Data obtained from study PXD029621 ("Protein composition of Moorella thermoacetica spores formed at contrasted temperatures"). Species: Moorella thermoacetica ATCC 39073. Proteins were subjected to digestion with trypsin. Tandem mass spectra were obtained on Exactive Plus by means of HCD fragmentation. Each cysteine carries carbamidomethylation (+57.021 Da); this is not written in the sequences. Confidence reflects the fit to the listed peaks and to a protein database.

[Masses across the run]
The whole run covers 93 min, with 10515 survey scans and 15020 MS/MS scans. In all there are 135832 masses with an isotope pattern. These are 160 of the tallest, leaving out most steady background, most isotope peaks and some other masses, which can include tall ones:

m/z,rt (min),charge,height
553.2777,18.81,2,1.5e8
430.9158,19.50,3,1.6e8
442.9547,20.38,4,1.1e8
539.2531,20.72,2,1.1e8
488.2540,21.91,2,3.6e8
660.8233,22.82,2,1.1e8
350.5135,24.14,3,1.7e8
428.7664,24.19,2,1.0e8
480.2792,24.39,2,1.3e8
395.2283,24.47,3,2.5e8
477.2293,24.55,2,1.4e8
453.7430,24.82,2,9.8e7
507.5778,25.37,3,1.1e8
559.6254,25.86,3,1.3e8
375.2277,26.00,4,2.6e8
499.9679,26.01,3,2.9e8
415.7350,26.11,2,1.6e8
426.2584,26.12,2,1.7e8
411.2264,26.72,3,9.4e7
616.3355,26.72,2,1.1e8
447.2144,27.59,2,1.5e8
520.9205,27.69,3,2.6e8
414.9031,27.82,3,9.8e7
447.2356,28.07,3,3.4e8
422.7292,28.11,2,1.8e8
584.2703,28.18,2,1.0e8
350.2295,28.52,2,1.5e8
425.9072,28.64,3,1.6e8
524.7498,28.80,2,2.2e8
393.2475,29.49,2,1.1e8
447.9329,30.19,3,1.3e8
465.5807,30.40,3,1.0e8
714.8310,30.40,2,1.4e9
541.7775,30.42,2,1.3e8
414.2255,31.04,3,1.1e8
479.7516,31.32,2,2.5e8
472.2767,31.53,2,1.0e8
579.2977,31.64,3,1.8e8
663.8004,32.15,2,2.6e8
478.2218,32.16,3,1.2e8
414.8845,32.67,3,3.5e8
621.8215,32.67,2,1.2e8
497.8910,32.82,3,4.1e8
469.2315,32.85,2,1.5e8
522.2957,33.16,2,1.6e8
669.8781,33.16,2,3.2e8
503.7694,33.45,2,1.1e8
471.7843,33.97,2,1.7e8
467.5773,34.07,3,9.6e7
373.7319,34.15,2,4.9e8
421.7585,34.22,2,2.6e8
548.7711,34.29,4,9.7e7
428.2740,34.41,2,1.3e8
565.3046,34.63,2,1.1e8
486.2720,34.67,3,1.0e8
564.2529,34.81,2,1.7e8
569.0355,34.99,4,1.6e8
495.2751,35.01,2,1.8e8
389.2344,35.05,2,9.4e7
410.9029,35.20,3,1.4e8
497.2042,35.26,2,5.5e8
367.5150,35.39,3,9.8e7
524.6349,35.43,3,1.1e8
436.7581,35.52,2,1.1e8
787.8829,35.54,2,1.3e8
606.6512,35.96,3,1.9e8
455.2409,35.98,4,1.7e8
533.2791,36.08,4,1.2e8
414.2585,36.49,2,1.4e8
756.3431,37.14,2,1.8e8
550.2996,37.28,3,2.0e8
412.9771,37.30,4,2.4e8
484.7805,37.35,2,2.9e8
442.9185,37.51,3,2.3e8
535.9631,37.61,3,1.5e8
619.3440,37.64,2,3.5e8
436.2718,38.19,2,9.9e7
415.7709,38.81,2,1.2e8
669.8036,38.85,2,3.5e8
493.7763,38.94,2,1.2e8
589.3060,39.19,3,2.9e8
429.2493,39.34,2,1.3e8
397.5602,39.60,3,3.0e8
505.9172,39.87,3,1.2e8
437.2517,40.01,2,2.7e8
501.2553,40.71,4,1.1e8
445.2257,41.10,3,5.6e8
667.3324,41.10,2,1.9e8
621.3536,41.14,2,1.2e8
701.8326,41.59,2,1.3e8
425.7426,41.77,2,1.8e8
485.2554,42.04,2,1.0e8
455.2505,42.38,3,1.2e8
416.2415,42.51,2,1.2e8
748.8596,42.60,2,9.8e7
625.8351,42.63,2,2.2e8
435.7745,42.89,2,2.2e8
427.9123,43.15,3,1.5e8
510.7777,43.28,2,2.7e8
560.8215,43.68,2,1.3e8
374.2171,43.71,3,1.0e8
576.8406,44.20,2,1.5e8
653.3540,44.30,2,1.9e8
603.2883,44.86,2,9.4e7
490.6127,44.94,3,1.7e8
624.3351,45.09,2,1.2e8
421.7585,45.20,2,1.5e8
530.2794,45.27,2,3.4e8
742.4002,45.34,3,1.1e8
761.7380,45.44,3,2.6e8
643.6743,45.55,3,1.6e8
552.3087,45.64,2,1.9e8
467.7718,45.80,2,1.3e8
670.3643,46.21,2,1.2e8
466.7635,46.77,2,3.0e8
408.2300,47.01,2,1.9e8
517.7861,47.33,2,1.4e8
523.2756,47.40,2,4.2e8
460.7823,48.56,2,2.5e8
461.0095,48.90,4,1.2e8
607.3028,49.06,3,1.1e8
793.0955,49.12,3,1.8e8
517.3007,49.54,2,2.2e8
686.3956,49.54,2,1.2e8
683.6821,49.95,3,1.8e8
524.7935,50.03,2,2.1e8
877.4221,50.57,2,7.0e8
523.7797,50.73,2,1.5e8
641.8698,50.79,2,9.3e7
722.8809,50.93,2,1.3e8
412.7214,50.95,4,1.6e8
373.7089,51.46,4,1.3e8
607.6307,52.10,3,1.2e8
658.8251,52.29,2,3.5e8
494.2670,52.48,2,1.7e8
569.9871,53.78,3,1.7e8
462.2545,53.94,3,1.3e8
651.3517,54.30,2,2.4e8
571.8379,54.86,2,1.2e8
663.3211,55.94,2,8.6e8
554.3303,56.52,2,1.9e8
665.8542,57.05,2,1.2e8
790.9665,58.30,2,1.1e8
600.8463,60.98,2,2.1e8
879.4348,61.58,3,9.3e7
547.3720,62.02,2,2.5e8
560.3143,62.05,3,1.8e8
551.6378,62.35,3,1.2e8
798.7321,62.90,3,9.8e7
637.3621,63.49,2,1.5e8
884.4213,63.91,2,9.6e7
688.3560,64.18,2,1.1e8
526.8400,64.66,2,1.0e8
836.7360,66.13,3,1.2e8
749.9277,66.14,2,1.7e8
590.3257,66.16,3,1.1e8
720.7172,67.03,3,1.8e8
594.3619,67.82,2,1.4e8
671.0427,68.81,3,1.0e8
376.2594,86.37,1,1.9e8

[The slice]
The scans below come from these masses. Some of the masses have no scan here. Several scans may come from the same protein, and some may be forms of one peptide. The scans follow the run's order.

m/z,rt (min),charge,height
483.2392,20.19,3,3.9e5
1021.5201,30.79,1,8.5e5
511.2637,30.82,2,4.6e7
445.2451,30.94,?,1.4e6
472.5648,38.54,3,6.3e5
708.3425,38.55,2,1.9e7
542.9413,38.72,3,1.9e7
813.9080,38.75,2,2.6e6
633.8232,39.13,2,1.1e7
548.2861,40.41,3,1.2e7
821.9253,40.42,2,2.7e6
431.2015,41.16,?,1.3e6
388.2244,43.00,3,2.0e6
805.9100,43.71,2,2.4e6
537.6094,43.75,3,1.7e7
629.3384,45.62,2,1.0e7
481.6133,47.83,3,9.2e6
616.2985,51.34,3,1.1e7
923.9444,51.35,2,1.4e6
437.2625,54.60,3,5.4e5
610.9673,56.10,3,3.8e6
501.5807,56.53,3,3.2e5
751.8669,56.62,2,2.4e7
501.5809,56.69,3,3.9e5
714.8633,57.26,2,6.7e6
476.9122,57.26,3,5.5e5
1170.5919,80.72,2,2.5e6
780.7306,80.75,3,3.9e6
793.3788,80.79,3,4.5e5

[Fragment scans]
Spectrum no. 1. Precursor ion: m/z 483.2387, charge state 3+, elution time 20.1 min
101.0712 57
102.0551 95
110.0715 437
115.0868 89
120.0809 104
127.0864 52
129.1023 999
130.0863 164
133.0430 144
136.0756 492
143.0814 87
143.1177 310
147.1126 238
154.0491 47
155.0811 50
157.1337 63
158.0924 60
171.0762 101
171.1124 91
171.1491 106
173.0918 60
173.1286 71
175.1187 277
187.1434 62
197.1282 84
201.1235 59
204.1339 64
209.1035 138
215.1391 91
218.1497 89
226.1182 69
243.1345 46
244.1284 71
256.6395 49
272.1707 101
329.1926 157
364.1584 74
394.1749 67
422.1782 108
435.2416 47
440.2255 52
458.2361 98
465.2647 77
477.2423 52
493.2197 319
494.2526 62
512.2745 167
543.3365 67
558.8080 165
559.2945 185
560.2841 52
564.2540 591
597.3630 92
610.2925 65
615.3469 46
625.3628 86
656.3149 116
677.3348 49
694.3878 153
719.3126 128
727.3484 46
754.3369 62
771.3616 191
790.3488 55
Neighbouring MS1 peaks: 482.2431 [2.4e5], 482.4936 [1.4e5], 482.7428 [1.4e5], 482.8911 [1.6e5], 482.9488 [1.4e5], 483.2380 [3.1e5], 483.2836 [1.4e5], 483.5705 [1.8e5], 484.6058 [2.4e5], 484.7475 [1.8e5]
Leading candidate: GIDKENNLAACSR
P(correct): 90%
Alternative assignments: none
Fragment ions: y1 (175.1187) | y3 (422.1782) | y4 (493.2197) | y5 (564.2540) | y6 (677.3348) | b2 (171.1124) | b7 (771.3616) | y1-NH3 (158.0924) | b7-NH3 (754.3369) | a2 (143.1177) | immonium E (102.0551) | immonium C(cam) (133.0430)
Probably co-isolated: AHAGGVYACTEGPR (3+, m/z 482.56): b2 (209.1035) | y2 (272.1707) | y3 (329.1926) | y4 (458.2361) | b7 (656.3149) | y6 (719.3126) | b8 (727.3484) | y7 (790.3488)

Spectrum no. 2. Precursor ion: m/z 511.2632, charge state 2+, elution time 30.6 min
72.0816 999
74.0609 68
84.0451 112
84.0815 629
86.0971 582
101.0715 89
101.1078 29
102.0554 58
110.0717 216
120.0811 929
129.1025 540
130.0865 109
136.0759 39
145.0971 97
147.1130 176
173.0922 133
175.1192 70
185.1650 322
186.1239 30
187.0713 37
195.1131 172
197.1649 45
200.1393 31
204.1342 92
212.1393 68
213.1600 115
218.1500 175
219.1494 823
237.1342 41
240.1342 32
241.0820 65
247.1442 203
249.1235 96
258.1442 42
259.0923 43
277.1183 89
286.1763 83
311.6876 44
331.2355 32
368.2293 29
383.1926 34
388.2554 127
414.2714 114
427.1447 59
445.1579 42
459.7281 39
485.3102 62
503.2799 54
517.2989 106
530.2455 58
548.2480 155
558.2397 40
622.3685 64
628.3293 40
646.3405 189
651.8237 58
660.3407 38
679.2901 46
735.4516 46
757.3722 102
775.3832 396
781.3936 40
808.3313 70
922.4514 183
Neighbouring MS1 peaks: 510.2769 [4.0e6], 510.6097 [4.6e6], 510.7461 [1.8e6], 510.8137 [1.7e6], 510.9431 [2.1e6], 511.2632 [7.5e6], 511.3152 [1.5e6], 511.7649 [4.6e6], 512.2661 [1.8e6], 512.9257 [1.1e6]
Leading candidate: VFEEEGIAK
P(correct): 99%
Alternative assignments: none
Fragment ions: y1 (147.1130) | y2 (218.1500) | y3 (331.2355) | y4 (388.2554) | y5 (517.2989) | y6 (646.3405) | y7 (775.3832) | y8 (922.4514) | b2 (247.1442) | y1-H2O (129.1025) | y1-NH3 (130.0865) | y2-H2O (200.1393) | y6-H2O (628.3293) | y7-H2O (757.3722) | a2 (219.1494) | internal EG (187.0713) | internal EE-H2O (241.0820) | internal FE-CO (249.1235) | internal EE (259.0923) | internal FE (277.1183) | internal EEEG (445.1579) | immonium V (72.0816) | immonium E-H2O (84.0451) | immonium K-NH3 (84.0815) | immonium L/I (86.0971) | immonium K (101.1078) | immonium E (102.0554) | immonium F (120.0811)

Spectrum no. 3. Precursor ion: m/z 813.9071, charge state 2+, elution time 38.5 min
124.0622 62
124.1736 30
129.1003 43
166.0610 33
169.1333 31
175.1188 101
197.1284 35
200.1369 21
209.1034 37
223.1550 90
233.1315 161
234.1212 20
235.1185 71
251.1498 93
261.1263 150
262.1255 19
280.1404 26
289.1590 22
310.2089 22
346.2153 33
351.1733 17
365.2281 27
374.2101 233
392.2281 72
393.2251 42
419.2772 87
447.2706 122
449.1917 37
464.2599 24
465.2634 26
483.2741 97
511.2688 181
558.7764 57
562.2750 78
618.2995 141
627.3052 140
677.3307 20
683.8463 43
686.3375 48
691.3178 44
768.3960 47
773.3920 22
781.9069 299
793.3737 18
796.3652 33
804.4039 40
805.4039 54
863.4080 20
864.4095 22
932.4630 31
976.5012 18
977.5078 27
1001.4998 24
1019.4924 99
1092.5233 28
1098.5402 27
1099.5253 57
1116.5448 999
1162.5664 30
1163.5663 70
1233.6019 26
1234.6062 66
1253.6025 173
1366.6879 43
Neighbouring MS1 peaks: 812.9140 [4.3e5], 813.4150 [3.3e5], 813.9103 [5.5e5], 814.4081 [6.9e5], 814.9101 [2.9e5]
Leading candidate: M(+15.99)IIHPSQIEICNR
P(correct): 99%
Alternative assignments: none
Fragment ions: y1 (175.1188) | y2 (289.1590) | y3 (449.1917) | y4 (562.2750) | y5 (691.3178) | y6 (804.4039) | y7 (932.4630) | y8 (1019.4924) | y9 (1116.5448) | y9++ (558.7764) | y10 (1253.6025) | y10++ (627.3052) | y11 (1366.6879) | y11++ (683.8463) | b2 (261.1263) | b3 (374.2101) | b4 (511.2688) | y9-H2O (1098.5402) | y9-NH3 (1099.5253) | y10-H2O++ (618.2995) | b2-CH4SO (197.1284) | b4-CH4SO (447.2706) | a2 (233.1315) | a3 (346.2153) | a4 (483.2741) | parent-CH4SO++ (781.9069) | internal IH-CO (223.1550) | internal HP (235.1185) | internal IH (251.1498)

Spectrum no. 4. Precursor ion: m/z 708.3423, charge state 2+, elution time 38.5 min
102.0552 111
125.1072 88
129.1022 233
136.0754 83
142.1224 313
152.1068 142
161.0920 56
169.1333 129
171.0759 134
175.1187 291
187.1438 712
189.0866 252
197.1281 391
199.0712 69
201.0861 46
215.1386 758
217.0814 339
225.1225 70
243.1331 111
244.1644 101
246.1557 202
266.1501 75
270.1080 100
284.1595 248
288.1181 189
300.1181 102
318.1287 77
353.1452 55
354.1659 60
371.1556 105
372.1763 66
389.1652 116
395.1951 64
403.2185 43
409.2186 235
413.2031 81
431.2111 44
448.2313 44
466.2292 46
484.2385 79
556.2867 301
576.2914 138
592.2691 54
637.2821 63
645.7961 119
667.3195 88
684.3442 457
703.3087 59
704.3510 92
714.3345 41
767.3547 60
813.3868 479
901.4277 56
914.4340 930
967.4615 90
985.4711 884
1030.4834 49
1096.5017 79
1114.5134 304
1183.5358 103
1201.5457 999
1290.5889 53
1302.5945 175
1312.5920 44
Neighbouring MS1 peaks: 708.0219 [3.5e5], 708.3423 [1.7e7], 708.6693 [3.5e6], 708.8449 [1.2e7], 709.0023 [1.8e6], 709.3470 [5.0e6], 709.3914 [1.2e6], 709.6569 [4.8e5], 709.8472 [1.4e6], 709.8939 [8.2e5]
Leading candidate: LTSEATEQFYAR
P(correct): 99%
Alternative assignments: none
Fragment ions: y1 (175.1187) | y2 (246.1557) | y3 (409.2186) | y4 (556.2867) | y5 (684.3442) | y6 (813.3868) | y7 (914.4340) | y8 (985.4711) | y9 (1114.5134) | y10 (1201.5457) | y11 (1302.5945) | b2 (215.1386) | b4 (431.2111) | y5-NH3 (667.3195) | y8-H2O (967.4615) | y9-H2O (1096.5017) | y10-H2O (1183.5358) | y10-H2O++ (592.2691) | b2-H2O (197.1281) | b3-H2O (284.1595) | b4-H2O (413.2031) | b5-H2O (484.2385) | b7-H2O (714.3345) | a2 (187.1438) | a4 (403.2185) | internal TS-CO (161.0920) | internal TS-H2O (171.0759) | internal TS (189.0866) | internal SE-H2O (199.0712) | internal EA (201.0861) | internal SE (217.0814) | internal SEA-H2O (270.1080) | internal SEA (288.1181) | internal TSE-H2O (300.1181) | internal TSE (318.1287) | internal TSEA (389.1652) | immonium E (102.0552) | immonium Y (136.0754)

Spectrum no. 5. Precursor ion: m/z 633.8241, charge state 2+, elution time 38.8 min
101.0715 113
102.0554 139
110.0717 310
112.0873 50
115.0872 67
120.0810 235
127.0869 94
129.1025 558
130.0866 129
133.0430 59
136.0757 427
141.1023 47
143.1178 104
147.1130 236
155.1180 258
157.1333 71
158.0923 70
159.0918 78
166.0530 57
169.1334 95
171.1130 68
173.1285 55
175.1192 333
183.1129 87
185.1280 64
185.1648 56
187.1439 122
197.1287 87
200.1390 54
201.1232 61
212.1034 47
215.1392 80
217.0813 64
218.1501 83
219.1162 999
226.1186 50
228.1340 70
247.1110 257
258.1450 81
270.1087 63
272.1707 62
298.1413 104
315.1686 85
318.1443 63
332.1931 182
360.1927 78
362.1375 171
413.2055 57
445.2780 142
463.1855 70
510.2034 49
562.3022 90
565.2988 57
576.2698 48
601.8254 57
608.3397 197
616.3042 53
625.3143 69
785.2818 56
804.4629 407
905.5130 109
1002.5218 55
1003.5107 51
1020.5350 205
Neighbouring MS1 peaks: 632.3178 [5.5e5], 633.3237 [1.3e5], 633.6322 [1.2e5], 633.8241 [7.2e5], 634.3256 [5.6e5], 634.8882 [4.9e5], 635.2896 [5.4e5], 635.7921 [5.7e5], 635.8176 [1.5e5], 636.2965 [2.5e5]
Leading candidate: M(+15.99)VDTPVYLNAK
P(correct): 99%
Alternative assignments: none
Fragment ions: y1 (147.1130) | y2 (218.1501) | y3 (332.1931) | y4 (445.2780) | y5 (608.3397) | y7 (804.4629) | y8 (905.5130) | y9 (1020.5350) | b2 (247.1110) | b3 (362.1375) | b4 (463.1855) | y1-H2O (129.1025) | y1-NH3 (130.0866) | y2-H2O (200.1390) | y2-NH3 (201.1232) | y3-NH3 (315.1686) | y9-H2O (1002.5218) | y9-NH3 (1003.5107) | b2-CH4SO (183.1129) | b3-CH4SO (298.1413) | a2 (219.1162) | parent-CH4SO++ (601.8254) | parent-NH3++ (625.3143) | internal PV-CO (169.1334) | internal PV (197.1287) | internal DT (217.0813) | internal LN (228.1340) | internal PVY (360.1927) | internal VDTP (413.2055) | immonium Y (136.0757)

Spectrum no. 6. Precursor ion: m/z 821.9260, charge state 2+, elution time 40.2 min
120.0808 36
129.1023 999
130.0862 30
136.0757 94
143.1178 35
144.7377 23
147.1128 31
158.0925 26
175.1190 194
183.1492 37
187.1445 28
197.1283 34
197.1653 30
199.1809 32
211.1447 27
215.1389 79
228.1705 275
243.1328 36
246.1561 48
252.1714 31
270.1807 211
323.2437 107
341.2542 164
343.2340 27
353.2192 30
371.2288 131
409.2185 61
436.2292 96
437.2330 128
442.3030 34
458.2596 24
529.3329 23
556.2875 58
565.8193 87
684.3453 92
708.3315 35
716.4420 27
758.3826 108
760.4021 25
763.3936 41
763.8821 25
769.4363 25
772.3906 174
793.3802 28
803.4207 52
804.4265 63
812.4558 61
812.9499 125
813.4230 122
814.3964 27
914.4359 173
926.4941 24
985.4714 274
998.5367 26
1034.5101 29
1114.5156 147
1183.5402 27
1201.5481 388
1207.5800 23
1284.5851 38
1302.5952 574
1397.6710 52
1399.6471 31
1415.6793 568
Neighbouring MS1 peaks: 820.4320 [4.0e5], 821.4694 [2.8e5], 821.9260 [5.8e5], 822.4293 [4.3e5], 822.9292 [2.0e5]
Compared with scan 4, this peptide measures about 227.17 Da heavier. The peaks in common include scan 4's y3, y4, y5, y7, y8, y9, y10 and y11. Shifted by that mass: scan 4's b2 to 442.3030 (b4 here).
Leading candidate: VKLTSEATEQFYAR
P(correct): 99%
Alternative assignments: none
Fragment ions: y1 (175.1190) | y2 (246.1561) | y3 (409.2185) | y4 (556.2875) | y5 (684.3453) | y7 (914.4359) | y8 (985.4714) | y9 (1114.5156) | y10 (1201.5481) | y11 (1302.5952) | y12 (1415.6793) | y13++ (772.3906) | b2 (228.1705) | b3 (341.2542) | b4 (442.3030) | b5 (529.3329) | y1-NH3 (158.0925) | y10-H2O (1183.5402) | y11-H2O (1284.5851) | y13-NH3++ (763.8821) | b2-NH3 (211.1447) | b3-H2O (323.2437) | b8-H2O (812.4558) | internal LT-CO (187.1445) | internal LT-H2O (197.1283) | internal LT (215.1389) | internal KLT (343.2340) | immonium F (120.0808) | immonium Y (136.0757)

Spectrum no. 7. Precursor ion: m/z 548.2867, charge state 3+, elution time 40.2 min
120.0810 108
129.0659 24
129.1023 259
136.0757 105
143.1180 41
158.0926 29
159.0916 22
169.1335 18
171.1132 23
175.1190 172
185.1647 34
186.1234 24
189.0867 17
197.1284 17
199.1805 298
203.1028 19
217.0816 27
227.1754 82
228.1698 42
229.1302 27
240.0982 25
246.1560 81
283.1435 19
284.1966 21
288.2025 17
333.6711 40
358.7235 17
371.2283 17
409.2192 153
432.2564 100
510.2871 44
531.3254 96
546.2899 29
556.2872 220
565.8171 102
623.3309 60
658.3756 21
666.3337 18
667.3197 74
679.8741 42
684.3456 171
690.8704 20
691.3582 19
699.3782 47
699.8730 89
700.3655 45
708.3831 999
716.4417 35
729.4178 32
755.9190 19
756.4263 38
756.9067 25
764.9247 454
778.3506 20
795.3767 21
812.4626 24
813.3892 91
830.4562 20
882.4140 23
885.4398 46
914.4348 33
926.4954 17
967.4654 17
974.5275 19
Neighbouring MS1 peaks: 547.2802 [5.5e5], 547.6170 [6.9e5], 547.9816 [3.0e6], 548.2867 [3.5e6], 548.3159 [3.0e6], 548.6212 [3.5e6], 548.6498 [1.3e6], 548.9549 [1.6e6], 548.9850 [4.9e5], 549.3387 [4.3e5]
Same neutral mass as scan 6, in a different charge state and at about the same time. Shared peaks include that scan's b2, y1, y2, y3, y4, y5 and y7.
Leading candidate: VKLTSEATEQFYAR
P(correct): 99%
Alternative assignments: none
Fragment ions: y1 (175.1190) | y2 (246.1560) | y3 (409.2192) | y4 (556.2872) | y5 (684.3456) | y6 (813.3892) | y7 (914.4348) | b2 (228.1698) | b6 (658.3756) | b7 (729.4178) | b8 (830.4562) | y1-NH3 (158.0926) | y2-NH3 (229.1302) | y5-NH3 (667.3197) | y6-H2O (795.3767) | y8-H2O (967.4654) | immonium F (120.0810) | immonium Y (136.0757)
Probably co-isolated: ILGIDREEGKVSLGR (3+, m/z 547.98): b2 (227.1754) | b3 (284.1966) | y4 (432.2564) | y5 (531.3254) | y7 (716.4417) | b8 (926.4954) | y9 (974.5275)

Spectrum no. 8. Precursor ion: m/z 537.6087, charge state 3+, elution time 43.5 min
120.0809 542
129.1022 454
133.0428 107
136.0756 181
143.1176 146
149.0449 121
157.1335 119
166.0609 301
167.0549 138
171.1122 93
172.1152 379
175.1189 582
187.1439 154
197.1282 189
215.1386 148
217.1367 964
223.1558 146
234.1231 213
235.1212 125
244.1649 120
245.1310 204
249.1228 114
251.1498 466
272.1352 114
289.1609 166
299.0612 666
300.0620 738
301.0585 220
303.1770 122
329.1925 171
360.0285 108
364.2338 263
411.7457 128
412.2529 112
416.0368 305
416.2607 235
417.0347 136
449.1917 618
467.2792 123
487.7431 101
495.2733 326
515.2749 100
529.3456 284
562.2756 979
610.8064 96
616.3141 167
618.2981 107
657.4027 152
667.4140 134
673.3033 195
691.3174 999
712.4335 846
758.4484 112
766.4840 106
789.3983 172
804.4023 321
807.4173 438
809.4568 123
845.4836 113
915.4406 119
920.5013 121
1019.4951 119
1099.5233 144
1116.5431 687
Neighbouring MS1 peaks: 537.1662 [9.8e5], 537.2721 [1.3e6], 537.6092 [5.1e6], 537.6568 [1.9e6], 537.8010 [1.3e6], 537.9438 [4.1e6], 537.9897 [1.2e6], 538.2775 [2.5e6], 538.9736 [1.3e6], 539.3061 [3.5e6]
Compared with scan 3, this peptide measures about 16.00 Da lighter. The peaks in common include scan 3's y1, y2, y3, y4, y5, y6, y8 and y9. Moved by the same mass: that scan's b2 to 245.1310, b4 to 495.2733.
Leading candidate: MIIHPSQIEICNR
P(correct): 99%
Alternative assignments: none
Fragment ions: y1 (175.1189) | y2 (289.1609) | y3 (449.1917) | y4 (562.2756) | y5 (691.3174) | y6 (804.4023) | y8 (1019.4951) | y9 (1116.5431) | b2 (245.1310) | b4 (495.2733) | b7 (807.4173) | b8 (920.5013) | y2-NH3 (272.1352) | y5-H2O (673.3033) | y7-NH3 (915.4406) | y9-NH3 (1099.5233) | y10-H2O++ (618.2981) | a2 (217.1367) | a4 (467.2792) | internal IH-CO (223.1558) | internal IH (251.1498) | internal IIH (364.2338) | immonium C(cam) (133.0428)

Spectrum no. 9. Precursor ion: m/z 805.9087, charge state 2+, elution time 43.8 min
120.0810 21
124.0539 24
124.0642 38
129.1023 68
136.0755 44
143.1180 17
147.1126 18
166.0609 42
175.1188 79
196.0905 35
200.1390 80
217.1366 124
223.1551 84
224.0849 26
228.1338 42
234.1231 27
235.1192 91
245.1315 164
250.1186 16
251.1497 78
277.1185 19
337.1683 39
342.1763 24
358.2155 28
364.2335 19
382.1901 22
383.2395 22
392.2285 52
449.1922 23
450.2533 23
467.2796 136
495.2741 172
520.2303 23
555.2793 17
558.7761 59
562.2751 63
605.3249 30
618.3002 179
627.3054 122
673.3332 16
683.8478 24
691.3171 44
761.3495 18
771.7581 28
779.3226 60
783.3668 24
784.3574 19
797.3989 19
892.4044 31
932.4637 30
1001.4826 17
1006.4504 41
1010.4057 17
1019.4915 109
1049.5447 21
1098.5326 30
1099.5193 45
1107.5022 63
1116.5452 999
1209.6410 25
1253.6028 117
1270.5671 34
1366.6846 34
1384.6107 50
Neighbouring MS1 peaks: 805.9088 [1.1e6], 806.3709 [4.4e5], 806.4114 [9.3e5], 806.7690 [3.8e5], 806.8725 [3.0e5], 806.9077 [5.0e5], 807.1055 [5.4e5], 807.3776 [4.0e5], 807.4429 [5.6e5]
Same neutral mass as scan 8, at another charge and at about the same time. Recurring here: scan 8's b2, b4, y1, y3, y4, y5, y8 and y9.
Leading candidate: MIIHPSQIEICNR
P(correct): 99%
Alternative assignments: none
Fragment ions: y1 (175.1188) | y3 (449.1922) | y4 (562.2751) | y5 (691.3171) | y7 (932.4637) | y8 (1019.4915) | y9 (1116.5452) | y9++ (558.7761) | y10 (1253.6028) | y10++ (627.3054) | y11 (1366.6846) | y11++ (683.8478) | b2 (245.1315) | b3 (358.2155) | b4 (495.2741) | b9 (1049.5447) | y8-H2O (1001.4826) | y9-H2O (1098.5326) | y9-NH3 (1099.5193) | y10-H2O++ (618.3002) | a2 (217.1366) | a4 (467.2796) | parent-NH3++ (797.3989) | internal IH-CO (223.1551) | internal HP (235.1192) | internal IH (251.1497) | internal IIH (364.2335) | internal PSQIE (555.2793)

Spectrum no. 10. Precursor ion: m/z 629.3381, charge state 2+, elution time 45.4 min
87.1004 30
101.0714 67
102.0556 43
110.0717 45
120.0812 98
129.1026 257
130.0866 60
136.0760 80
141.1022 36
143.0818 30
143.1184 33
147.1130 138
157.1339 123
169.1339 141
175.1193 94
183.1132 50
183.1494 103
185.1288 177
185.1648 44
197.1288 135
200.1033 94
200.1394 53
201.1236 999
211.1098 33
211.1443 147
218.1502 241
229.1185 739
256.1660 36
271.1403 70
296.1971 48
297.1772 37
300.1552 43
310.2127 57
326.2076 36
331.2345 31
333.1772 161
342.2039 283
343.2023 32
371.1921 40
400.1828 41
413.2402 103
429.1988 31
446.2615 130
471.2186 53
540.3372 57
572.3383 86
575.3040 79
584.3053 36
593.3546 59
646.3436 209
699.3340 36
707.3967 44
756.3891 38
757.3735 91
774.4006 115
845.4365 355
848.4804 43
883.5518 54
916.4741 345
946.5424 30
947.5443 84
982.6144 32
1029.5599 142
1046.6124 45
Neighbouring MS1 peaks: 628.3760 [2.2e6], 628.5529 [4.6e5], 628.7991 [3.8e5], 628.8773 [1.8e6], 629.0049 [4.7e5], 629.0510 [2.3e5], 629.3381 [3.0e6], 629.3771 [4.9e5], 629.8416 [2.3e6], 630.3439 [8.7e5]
Leading candidate: DILAAQAEIDAK
P(correct): 99%
Alternative assignments: none
Fragment ions: y1 (147.1130) | y2 (218.1502) | y3 (333.1772) | y4 (446.2615) | y5 (575.3040) | y6 (646.3436) | y7 (774.4006) | y8 (845.4365) | y9 (916.4741) | y10 (1029.5599) | b2 (229.1185) | b3 (342.2039) | b4 (413.2402) | y1-H2O (129.1026) | y1-NH3 (130.0866) | y2-H2O (200.1394) | y7-H2O (756.3891) | y7-NH3 (757.3735) | b2-H2O (211.1098) | a2 (201.1236) | internal AA (143.0818) | internal LA-CO (157.1339) | internal LA (185.1288) | internal AQ (200.1033) | internal LAA (256.1660) | internal AAQ (271.1403) | internal IDA (300.1552) | internal AQAE (400.1828) | internal AEID (429.1988) | immonium Q (101.0714) | immonium E (102.0556)

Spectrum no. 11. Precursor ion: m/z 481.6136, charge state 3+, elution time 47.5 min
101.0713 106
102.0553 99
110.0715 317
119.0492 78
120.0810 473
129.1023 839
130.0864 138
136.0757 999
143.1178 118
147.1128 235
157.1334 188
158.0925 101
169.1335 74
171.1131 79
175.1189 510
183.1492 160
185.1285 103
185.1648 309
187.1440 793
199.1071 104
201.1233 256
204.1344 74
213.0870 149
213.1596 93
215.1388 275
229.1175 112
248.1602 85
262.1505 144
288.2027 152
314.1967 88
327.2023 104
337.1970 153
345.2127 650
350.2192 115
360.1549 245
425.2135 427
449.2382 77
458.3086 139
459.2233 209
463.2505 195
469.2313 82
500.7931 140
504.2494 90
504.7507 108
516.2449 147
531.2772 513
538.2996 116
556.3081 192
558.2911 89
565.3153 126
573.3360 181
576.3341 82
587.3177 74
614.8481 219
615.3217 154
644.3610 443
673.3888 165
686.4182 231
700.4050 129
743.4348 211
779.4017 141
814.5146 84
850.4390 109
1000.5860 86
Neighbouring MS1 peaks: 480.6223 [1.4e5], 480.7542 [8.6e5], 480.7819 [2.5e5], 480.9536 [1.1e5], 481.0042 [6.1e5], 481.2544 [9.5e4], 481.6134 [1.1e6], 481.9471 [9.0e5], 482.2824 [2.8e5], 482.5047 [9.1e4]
Leading candidate: TLVEGEKLDALVR
P(correct): 99%
Alternative assignments: none
Fragment ions: y1 (175.1189) | y4 (458.3086) | y5 (573.3360) | y6 (686.4182) | y7 (814.5146) | y9 (1000.5860) | y9++ (500.7931) | y10++ (565.3153) | y11++ (614.8481) | b2 (215.1388) | y1-NH3 (158.0925) | y5-NH3 (556.3081) | a2 (187.1440) | immonium E (102.0553)
Probably co-isolated: IKPDFVVIGEPTK (3+, m/z 481.61): y1 (147.1128) | y2 (248.1602) | y3 (345.2127) | y5 (531.2772) | y6 (644.3610) | b6 (700.4050) | y7 (743.4348)

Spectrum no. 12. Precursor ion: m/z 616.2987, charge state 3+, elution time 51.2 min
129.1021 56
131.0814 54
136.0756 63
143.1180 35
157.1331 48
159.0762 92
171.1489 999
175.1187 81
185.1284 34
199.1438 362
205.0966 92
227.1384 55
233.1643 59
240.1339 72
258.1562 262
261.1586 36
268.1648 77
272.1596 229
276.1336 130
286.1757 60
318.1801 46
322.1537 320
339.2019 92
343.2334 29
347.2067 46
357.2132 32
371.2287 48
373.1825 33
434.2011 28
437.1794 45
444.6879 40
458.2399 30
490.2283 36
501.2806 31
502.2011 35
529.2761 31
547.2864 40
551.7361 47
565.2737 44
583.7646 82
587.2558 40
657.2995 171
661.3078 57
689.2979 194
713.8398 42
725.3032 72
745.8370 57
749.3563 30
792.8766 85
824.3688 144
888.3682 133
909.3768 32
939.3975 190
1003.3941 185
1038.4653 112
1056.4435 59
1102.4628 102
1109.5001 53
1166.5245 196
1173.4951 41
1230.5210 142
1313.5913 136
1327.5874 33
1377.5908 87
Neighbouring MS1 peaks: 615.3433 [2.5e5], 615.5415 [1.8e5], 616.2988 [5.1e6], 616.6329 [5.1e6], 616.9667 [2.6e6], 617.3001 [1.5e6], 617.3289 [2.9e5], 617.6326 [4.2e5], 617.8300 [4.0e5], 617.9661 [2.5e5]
Leading candidate: VVSAIFGAVDYCKDM(+15.99)R
P(correct): 99%
Alternative assignments: none
Fragment ions: y1 (175.1187) | y2 (322.1537) | y3 (437.1794) | y4 (565.2737) | y5 (725.3032) | y6 (888.3682) | y6++ (444.6879) | y7 (1003.3941) | y7++ (502.2011) | y8 (1102.4628) | y8++ (551.7361) | y9 (1173.4951) | y9++ (587.2558) | y10 (1230.5210) | y11 (1377.5908) | y11++ (689.2979) | y12++ (745.8370) | b2 (199.1438) | b3 (286.1757) | b4 (357.2132) | y2-CH4SO (258.1562) | y3-CH4SO (373.1825) | y4-CH4SO (501.2806) | y5-CH4SO (661.3078) | y6-CH4SO (824.3688) | y7-CH4SO (939.3975) | y8-CH4SO (1038.4653) | y9-CH4SO (1109.5001) | y10-CH4SO (1166.5245) | y11-CH4SO (1313.5913) | y11-CH4SO++ (657.2995) | y12-CH4SO++ (713.8398) | b3-H2O (268.1648) | b4-H2O (339.2019) | a2 (171.1489) | internal SA-CO (131.0814) | internal AI-CO (157.1331) | internal SA (159.0762) | internal AI (185.1284) | internal FG (205.0966) | internal IF-CO (233.1643) | internal IF (261.1586) | internal SAI (272.1596) | internal FGA (276.1336) | internal IFG (318.1801) | internal VSAI (371.2287) | immonium Y (136.0756)

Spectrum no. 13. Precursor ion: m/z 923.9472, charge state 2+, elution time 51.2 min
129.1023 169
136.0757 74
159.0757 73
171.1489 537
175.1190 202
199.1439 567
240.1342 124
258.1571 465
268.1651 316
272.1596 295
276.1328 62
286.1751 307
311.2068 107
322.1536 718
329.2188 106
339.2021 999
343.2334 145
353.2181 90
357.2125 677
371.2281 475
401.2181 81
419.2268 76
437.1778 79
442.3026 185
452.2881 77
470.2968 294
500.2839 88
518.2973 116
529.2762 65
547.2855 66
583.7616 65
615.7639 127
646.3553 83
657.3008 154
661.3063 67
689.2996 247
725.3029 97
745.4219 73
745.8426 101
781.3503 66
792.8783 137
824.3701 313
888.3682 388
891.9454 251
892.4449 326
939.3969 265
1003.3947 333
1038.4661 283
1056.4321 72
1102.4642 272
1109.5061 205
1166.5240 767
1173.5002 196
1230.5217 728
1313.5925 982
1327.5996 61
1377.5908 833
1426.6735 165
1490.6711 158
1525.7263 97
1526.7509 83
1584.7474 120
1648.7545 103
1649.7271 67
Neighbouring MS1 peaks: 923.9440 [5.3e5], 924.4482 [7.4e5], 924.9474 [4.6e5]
The same neutral mass as scan 12, at another charge and at about the same time. The peaks in common include that scan's y6, y7, y8, y9, y10, y11, y11++ and y12++.
Leading candidate: VVSAIFGAVDYCKDM(+15.99)R
P(correct): 99%
Alternative assignments: none
Fragment ions: y1 (175.1190) | y2 (322.1536) | y3 (437.1778) | y5 (725.3029) | y6 (888.3682) | y7 (1003.3947) | y8 (1102.4642) | y9 (1173.5002) | y10 (1230.5217) | y10++ (615.7639) | y11 (1377.5908) | y11++ (689.2996) | y12 (1490.6711) | y12++ (745.8426) | y14 (1648.7545) | b2 (199.1439) | b3 (286.1751) | b4 (357.2125) | b5 (470.2968) | b8 (745.4219) | b14 (1525.7263) | y2-CH4SO (258.1571) | y5-CH4SO (661.3063) | y6-CH4SO (824.3701) | y7-CH4SO (939.3969) | y8-CH4SO (1038.4661) | y9-CH4SO (1109.5061) | y10-CH4SO (1166.5240) | y10-CH4SO++ (583.7616) | y11-CH4SO (1313.5925) | y11-CH4SO++ (657.3008) | y12-CH4SO (1426.6735) | y14-CH4SO (1584.7474) | b3-H2O (268.1651) | b4-H2O (339.2021) | b5-H2O (452.2881) | a2 (171.1489) | a4 (329.2188) | a5 (442.3026) | parent-CH4SO++ (891.9454) | internal SA (159.0757) | internal SAI (272.1596) | internal FGA (276.1328) | internal VSAI (371.2281) | internal SAIF (419.2268) | immonium Y (136.0757) | parent-CH4SO++ 13C (892.4449)

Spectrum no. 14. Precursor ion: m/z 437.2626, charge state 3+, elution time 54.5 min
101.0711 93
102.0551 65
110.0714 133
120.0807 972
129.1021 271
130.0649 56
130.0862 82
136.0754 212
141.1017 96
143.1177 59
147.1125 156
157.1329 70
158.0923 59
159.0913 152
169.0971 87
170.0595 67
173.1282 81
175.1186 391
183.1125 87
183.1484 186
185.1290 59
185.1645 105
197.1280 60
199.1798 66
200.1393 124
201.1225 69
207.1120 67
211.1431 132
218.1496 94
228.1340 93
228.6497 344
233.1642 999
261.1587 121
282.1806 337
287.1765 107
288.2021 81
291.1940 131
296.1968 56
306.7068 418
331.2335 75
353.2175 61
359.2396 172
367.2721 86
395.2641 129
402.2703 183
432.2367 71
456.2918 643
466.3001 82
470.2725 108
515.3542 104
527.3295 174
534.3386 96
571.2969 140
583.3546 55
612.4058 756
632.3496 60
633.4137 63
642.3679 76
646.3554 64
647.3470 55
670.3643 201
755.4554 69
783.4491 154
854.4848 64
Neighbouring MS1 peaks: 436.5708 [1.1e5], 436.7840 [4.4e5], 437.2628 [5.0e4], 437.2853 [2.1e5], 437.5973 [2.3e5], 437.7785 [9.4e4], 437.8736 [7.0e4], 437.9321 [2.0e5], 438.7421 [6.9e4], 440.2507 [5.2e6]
Leading candidate: WIRDVLAPALR
P(correct): 99%
Alternative assignments: none
Fragment ions: y1 (175.1186) | y2 (288.2021) | y3 (359.2396) | y4 (456.2918) | y4++ (228.6497) | y5 (527.3295) | b4 (571.2969) | b5 (670.3643) | b6 (783.4491) | b7 (854.4848) | y1-NH3 (158.0923) | a5 (642.3679) | a6 (755.4554) | internal LAP (282.1806) | internal LAPA (353.2175) | immonium W (159.0913)
Probably co-isolated: FIPLALAK (2+, m/z 436.78): y1 (147.1125) | y2 (218.1496) | b2 (261.1587) | y3 (331.2335) | y4 (402.2703) | y5 (515.3542) | y6 (612.4058)

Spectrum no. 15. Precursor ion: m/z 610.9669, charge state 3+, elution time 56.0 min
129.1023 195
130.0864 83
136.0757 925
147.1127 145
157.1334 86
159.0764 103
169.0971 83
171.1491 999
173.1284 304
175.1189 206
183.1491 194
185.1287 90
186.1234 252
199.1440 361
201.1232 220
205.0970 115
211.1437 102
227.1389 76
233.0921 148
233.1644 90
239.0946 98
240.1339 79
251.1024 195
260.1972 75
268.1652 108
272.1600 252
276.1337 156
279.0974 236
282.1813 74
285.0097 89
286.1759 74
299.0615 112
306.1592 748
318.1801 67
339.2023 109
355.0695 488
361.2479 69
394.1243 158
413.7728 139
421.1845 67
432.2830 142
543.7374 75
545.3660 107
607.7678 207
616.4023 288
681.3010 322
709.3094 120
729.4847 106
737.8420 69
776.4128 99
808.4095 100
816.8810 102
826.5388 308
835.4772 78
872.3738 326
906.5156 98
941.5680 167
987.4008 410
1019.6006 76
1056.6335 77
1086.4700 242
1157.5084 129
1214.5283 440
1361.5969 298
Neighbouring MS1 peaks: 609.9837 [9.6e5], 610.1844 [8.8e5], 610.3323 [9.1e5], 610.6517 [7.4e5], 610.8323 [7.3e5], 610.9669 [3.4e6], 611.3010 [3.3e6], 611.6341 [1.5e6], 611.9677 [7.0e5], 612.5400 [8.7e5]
Against scan 12, the neutral mass is about 16.00 Da lighter. Recurring here: scan 12's b2, b3 and y1. Shifted by that mass: scan 12's y2 to 306.1592, y3 to 421.1845, y5 to 709.3094, y6 to 872.3738, y7 to 987.4008.
Leading candidate: VVSAIFGAVDYCKDMR
P(correct): 99%
Alternative assignments: none
Fragment ions: y1 (175.1189) | y2 (306.1592) | y3 (421.1845) | y5 (709.3094) | y6 (872.3738) | y7 (987.4008) | y8 (1086.4700) | y8++ (543.7374) | y9 (1157.5084) | y10 (1214.5283) | y10++ (607.7678) | y11 (1361.5969) | y11++ (681.3010) | y12++ (737.8420) | y14++ (816.8810) | b2 (199.1440) | b3 (286.1759) | b3-H2O (268.1652) | b4-H2O (339.2023) | a2 (171.1491) | internal AI-CO (157.1334) | internal SA (159.0764) | internal AI (185.1287) | internal FG (205.0970) | internal DY-CO (251.1024) | internal SAI (272.1600) | internal FGA (276.1337) | internal DY (279.0974) | internal IFG (318.1801) | immonium Y (136.0757)

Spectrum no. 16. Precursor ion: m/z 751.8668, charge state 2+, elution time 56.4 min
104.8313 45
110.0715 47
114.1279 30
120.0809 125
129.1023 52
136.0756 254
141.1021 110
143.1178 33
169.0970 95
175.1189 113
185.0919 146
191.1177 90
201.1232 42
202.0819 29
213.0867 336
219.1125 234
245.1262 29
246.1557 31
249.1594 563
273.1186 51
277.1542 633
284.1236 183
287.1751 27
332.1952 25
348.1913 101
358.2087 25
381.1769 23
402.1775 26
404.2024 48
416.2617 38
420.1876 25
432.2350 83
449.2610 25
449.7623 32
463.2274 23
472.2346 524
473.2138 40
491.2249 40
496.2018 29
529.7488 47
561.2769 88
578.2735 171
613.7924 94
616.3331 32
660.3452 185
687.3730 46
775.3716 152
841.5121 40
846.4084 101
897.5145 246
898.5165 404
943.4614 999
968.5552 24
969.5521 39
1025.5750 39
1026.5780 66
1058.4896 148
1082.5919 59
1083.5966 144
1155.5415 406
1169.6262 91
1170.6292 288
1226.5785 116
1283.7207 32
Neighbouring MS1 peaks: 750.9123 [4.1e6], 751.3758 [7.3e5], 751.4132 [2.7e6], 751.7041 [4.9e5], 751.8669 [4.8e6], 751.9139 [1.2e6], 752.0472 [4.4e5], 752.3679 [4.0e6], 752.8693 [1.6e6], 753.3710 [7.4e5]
Leading candidate: LYAPDPADVEWAR
P(correct): 99%
Alternative assignments: none
Fragment ions: y1 (175.1189) | y2 (246.1557) | y3 (432.2350) | y4 (561.2769) | y5 (660.3452) | y6 (775.3716) | y7 (846.4084) | y8 (943.4614) | y8++ (472.2346) | y9 (1058.4896) | y9++ (529.7488) | y10 (1155.5415) | y10++ (578.2735) | y11 (1226.5785) | y11++ (613.7924) | b2 (277.1542) | b3 (348.1913) | y8-H2O++ (463.2274) | a2 (249.1594) | internal AP-CO (141.1021) | internal AP (169.0970) | internal PD-CO (185.0919) | internal PD (213.0867) | internal APD (284.1236) | internal APDP (381.1769) | internal PDPAD (496.2018) | immonium Y (136.0756)
Probably co-isolated: FAISGGAPLAAEIQR (2+, m/z 750.91): b2 (219.1125) | b3 (332.1952) | y3 (416.2617) | y6 (687.3730) | y8 (897.5145) | y9 (968.5552) | y10 (1025.5750) | y11 (1082.5919) | y12 (1169.6262)

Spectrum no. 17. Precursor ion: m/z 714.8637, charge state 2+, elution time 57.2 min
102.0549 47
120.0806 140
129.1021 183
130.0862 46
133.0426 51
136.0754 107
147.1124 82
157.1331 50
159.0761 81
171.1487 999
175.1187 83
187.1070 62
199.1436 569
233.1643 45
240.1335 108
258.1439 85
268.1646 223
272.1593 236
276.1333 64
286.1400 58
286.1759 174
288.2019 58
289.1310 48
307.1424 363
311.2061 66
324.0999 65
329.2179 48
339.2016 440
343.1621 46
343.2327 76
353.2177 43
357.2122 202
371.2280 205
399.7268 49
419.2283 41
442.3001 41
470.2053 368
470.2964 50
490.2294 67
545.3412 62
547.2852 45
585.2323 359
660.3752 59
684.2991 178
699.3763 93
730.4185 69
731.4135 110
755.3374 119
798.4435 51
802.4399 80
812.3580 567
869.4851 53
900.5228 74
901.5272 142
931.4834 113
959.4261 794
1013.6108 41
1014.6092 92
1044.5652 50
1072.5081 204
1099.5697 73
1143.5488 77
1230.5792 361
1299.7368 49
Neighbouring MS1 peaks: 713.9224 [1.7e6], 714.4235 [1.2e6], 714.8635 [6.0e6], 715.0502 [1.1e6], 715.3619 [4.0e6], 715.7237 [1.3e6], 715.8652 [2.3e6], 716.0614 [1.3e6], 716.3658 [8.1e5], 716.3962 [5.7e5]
Relative to scan 15, this peptide measures about 402.17 Da lighter. The peaks in common include scan 15's b2 and b3. Moved by the same mass: scan 15's y5 to 307.1424 (y2 here), y6 to 470.2053 (y3 here), y7 to 585.2323 (y4 here), y8 to 684.2991 (y5 here), y9 to 755.3374 (y6 here).
Leading candidate: VVSAIFGAVDYCK
P(correct): 99%
Alternative assignments: none
Fragment ions: y1 (147.1124) | y2 (307.1424) | y3 (470.2053) | y4 (585.2323) | y5 (684.2991) | y6 (755.3374) | y7 (812.3580) | y8 (959.4261) | y9 (1072.5081) | y10 (1143.5488) | y11 (1230.5792) | b2 (199.1436) | b3 (286.1759) | b4 (357.2122) | b5 (470.2964) | y1-H2O (129.1021) | y1-NH3 (130.0862) | y2-H2O (289.1310) | b3-H2O (268.1646) | b4-H2O (339.2016) | a2 (171.1487) | a4 (329.2179) | a5 (442.3001) | internal SA (159.0761) | internal VS (187.1070) | internal VSA-H2O (240.1335) | internal VSA (258.1439) | internal SAI (272.1593) | internal FGA (276.1333) | internal AVD (286.1400) | internal YC (324.0999) | internal GAVD (343.1621) | internal VSAI (371.2280) | internal SAIF (419.2283) | immonium F (120.0806) | immonium C(cam) (133.0426) | immonium Y (136.0754)
Probably co-isolated: GRPTSSLVATEIEAADKELR (3+, m/z 715.05): y1 (175.1187) | y2 (288.2019) | y4 (545.3412) | b7 (699.3763) | b8 (798.4435) | y7 (802.4399) | b9 (869.4851) | y8 (931.4834) | y9 (1044.5652) | b11 (1099.5697)

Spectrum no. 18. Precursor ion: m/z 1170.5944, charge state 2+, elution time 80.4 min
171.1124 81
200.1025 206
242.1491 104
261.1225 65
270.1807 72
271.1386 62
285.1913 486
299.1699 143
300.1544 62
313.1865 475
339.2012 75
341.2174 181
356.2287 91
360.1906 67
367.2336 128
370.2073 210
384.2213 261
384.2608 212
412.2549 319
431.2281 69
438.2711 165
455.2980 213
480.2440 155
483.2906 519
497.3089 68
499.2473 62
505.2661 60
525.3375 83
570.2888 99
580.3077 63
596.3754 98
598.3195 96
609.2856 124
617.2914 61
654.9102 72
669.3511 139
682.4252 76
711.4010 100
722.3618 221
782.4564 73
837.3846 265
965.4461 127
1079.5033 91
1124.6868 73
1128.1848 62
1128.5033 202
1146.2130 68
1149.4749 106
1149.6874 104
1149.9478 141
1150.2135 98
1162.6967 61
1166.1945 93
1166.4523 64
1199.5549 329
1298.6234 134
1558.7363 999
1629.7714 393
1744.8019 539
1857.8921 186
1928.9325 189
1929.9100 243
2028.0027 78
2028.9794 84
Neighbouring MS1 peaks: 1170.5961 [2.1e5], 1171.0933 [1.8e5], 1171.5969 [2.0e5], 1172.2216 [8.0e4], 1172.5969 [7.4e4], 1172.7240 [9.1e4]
Leading candidate: AAGIVAIDAPYVAYQDLEGFEK
P(correct): 99%
Alternative assignments: none
Fragment ions: y4 (480.2440) | y5 (609.2856) | y8 (965.4461) | y10 (1199.5549) | y11 (1298.6234) | y13 (1558.7363) | y14 (1629.7714) | y15 (1744.8019) | y16 (1857.8921) | y17 (1928.9325) | y18 (2028.0027) | b3 (200.1025) | b4 (313.1865) | b5 (412.2549) | b6 (483.2906) | b7 (596.3754) | b8 (711.4010) | a4 (285.1913) | a5 (384.2608) | a6 (455.2980) | internal GI (171.1124) | internal AGI (242.1491) | internal PY (261.1225) | internal GIV (270.1807) | internal AID (300.1544) | internal AGIV (341.2174) | internal PYV (360.1906) | internal APYV (431.2281)

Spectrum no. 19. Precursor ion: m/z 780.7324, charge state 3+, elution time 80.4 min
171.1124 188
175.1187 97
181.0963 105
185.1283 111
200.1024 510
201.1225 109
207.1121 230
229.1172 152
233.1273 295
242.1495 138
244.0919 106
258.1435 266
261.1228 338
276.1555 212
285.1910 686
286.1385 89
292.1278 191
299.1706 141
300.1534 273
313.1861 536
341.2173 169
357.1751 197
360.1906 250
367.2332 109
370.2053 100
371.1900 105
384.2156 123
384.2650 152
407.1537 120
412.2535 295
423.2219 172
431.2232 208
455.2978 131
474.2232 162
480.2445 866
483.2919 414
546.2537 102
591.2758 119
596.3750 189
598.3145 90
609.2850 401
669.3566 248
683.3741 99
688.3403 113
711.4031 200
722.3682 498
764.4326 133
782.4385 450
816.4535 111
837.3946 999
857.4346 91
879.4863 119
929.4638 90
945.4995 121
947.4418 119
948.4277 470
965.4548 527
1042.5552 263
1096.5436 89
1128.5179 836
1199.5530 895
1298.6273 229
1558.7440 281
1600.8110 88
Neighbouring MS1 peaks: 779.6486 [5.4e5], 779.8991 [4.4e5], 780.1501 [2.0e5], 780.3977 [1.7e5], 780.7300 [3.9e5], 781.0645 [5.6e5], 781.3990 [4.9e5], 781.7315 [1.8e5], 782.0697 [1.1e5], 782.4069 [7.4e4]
Same neutral mass as scan 18, in a different charge state and at about the same time. Shared peaks include that scan's b7, b8, y4, y5, y8, y10, y11 and y13.
Leading candidate: AAGIVAIDAPYVAYQDLEGFEK
P(correct): 99%
Alternative assignments: none
Fragment ions: y2 (276.1555) | y3 (423.2219) | y4 (480.2445) | y5 (609.2850) | y6 (722.3682) | y7 (837.3946) | y8 (965.4548) | y9 (1128.5179) | y10 (1199.5530) | y11 (1298.6273) | y13 (1558.7440) | b3 (200.1024) | b4 (313.1861) | b5 (412.2535) | b6 (483.2919) | b7 (596.3750) | b8 (711.4031) | b9 (782.4385) | b10 (879.4863) | b11 (1042.5552) | y2-H2O (258.1435) | y5-H2O (591.2758) | y8-H2O (947.4418) | y8-NH3 (948.4277) | y8-H2O++ (474.2232) | b9-H2O (764.4326) | b16-H2O (1600.8110) | a4 (285.1910) | a6 (455.2978) | internal GI (171.1124) | internal AI (185.1283) | internal ID-CO (201.1225) | internal ID (229.1172) | internal PY-CO (233.1273) | internal AGI (242.1495) | internal QD (244.0919) | internal PY (261.1228) | internal YQ (292.1278) | internal AID (300.1534) | internal AGIV (341.2173) | internal QDL (357.1751) | internal PYV (360.1906) | internal AIDA (371.1900) | internal YQD (407.1537)

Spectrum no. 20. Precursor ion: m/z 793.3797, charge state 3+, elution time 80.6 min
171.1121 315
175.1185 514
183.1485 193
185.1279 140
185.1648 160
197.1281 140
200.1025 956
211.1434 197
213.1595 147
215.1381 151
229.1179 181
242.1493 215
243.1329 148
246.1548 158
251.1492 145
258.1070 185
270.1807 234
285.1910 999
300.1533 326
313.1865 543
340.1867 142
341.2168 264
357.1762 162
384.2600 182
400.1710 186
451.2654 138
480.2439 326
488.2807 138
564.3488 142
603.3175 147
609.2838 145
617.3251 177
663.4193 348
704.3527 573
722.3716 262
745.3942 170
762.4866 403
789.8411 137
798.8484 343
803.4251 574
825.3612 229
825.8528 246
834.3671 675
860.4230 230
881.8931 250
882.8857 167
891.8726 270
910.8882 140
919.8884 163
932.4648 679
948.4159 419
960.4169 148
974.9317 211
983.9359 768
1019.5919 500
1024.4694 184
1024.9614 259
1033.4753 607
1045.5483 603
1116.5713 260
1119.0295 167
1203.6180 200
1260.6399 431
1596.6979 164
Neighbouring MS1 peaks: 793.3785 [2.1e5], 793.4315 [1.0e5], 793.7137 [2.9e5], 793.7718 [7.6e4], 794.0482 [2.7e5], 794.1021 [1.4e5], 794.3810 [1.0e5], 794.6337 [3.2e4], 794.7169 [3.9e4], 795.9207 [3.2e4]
Leading candidate: none found

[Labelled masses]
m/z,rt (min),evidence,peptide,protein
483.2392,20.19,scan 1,GIDKENNLAACSR,RNA binding S1 (Q2RLK3)
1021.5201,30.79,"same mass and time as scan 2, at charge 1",VFEEEGIAK,Citrate lyase (Q2RLF5)
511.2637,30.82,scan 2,VFEEEGIAK,Citrate lyase (Q2RLF5)
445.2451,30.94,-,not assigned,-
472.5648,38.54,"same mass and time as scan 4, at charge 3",LTSEATEQFYAR,Citrate lyase (Q2RLF5)
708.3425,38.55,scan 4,LTSEATEQFYAR,Citrate lyase (Q2RLF5)
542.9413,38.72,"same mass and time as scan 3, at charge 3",M(+15.99)IIHPSQIEICNR,Citrate lyase (Q2RLF5)
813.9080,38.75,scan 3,M(+15.99)IIHPSQIEICNR,Citrate lyase (Q2RLF5)
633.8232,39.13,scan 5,M(+15.99)VDTPVYLNAK,Citrate lyase (Q2RLF5)
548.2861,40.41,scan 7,VKLTSEATEQFYAR,Citrate lyase (Q2RLF5)
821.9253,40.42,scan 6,VKLTSEATEQFYAR,Citrate lyase (Q2RLF5)
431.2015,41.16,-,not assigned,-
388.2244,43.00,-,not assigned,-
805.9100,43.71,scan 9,MIIHPSQIEICNR,Citrate lyase (Q2RLF5)
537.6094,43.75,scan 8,MIIHPSQIEICNR,Citrate lyase (Q2RLF5)
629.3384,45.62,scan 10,DILAAQAEIDAK,Citrate lyase (Q2RLF5)
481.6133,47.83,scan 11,TLVEGEKLDALVR,RNA binding S1 (Q2RLK3)
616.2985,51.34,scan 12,VVSAIFGAVDYCKDM(+15.99)R,Citrate lyase (Q2RLF5)
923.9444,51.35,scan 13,VVSAIFGAVDYCKDM(+15.99)R,Citrate lyase (Q2RLF5)
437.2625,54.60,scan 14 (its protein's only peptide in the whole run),WIRDVLAPALR,Membrane protein FdrA (Q2RGM6) (rests on one peptide)
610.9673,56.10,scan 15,VVSAIFGAVDYCKDMR,Citrate lyase (Q2RLF5)
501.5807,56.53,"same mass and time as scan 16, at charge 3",LYAPDPADVEWAR,Citrate lyase (Q2RLF5)
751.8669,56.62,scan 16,LYAPDPADVEWAR,Citrate lyase (Q2RLF5)
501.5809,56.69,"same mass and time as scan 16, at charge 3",LYAPDPADVEWAR,Citrate lyase (Q2RLF5)
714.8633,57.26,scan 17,VVSAIFGAVDYCK,Citrate lyase (Q2RLF5)
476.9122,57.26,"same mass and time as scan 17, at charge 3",VVSAIFGAVDYCK,Citrate lyase (Q2RLF5)
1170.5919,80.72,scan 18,AAGIVAIDAPYVAYQDLEGFEK,Citrate lyase (Q2RLF5)
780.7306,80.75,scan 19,AAGIVAIDAPYVAYQDLEGFEK,Citrate lyase (Q2RLF5)
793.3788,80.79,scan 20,not assigned,-

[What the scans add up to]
- Scans 1 and 11: 2 peptides of RNA binding S1 (Moth_0352, Q2RLK3). These scans cover residues 84-96 and 110-122 of its 271 residues.
- Scans 2, 3, 4, 5, 6, 7, 8, 9, 10, 12, 13, 15, 16, 17, 18 and 19: 10 peptides of Citrate lyase (Moth_0400, Q2RLF5). These scans cover residues 147-176, 185-206, 220-245, 250-258 and 269-291 of its 298 residues.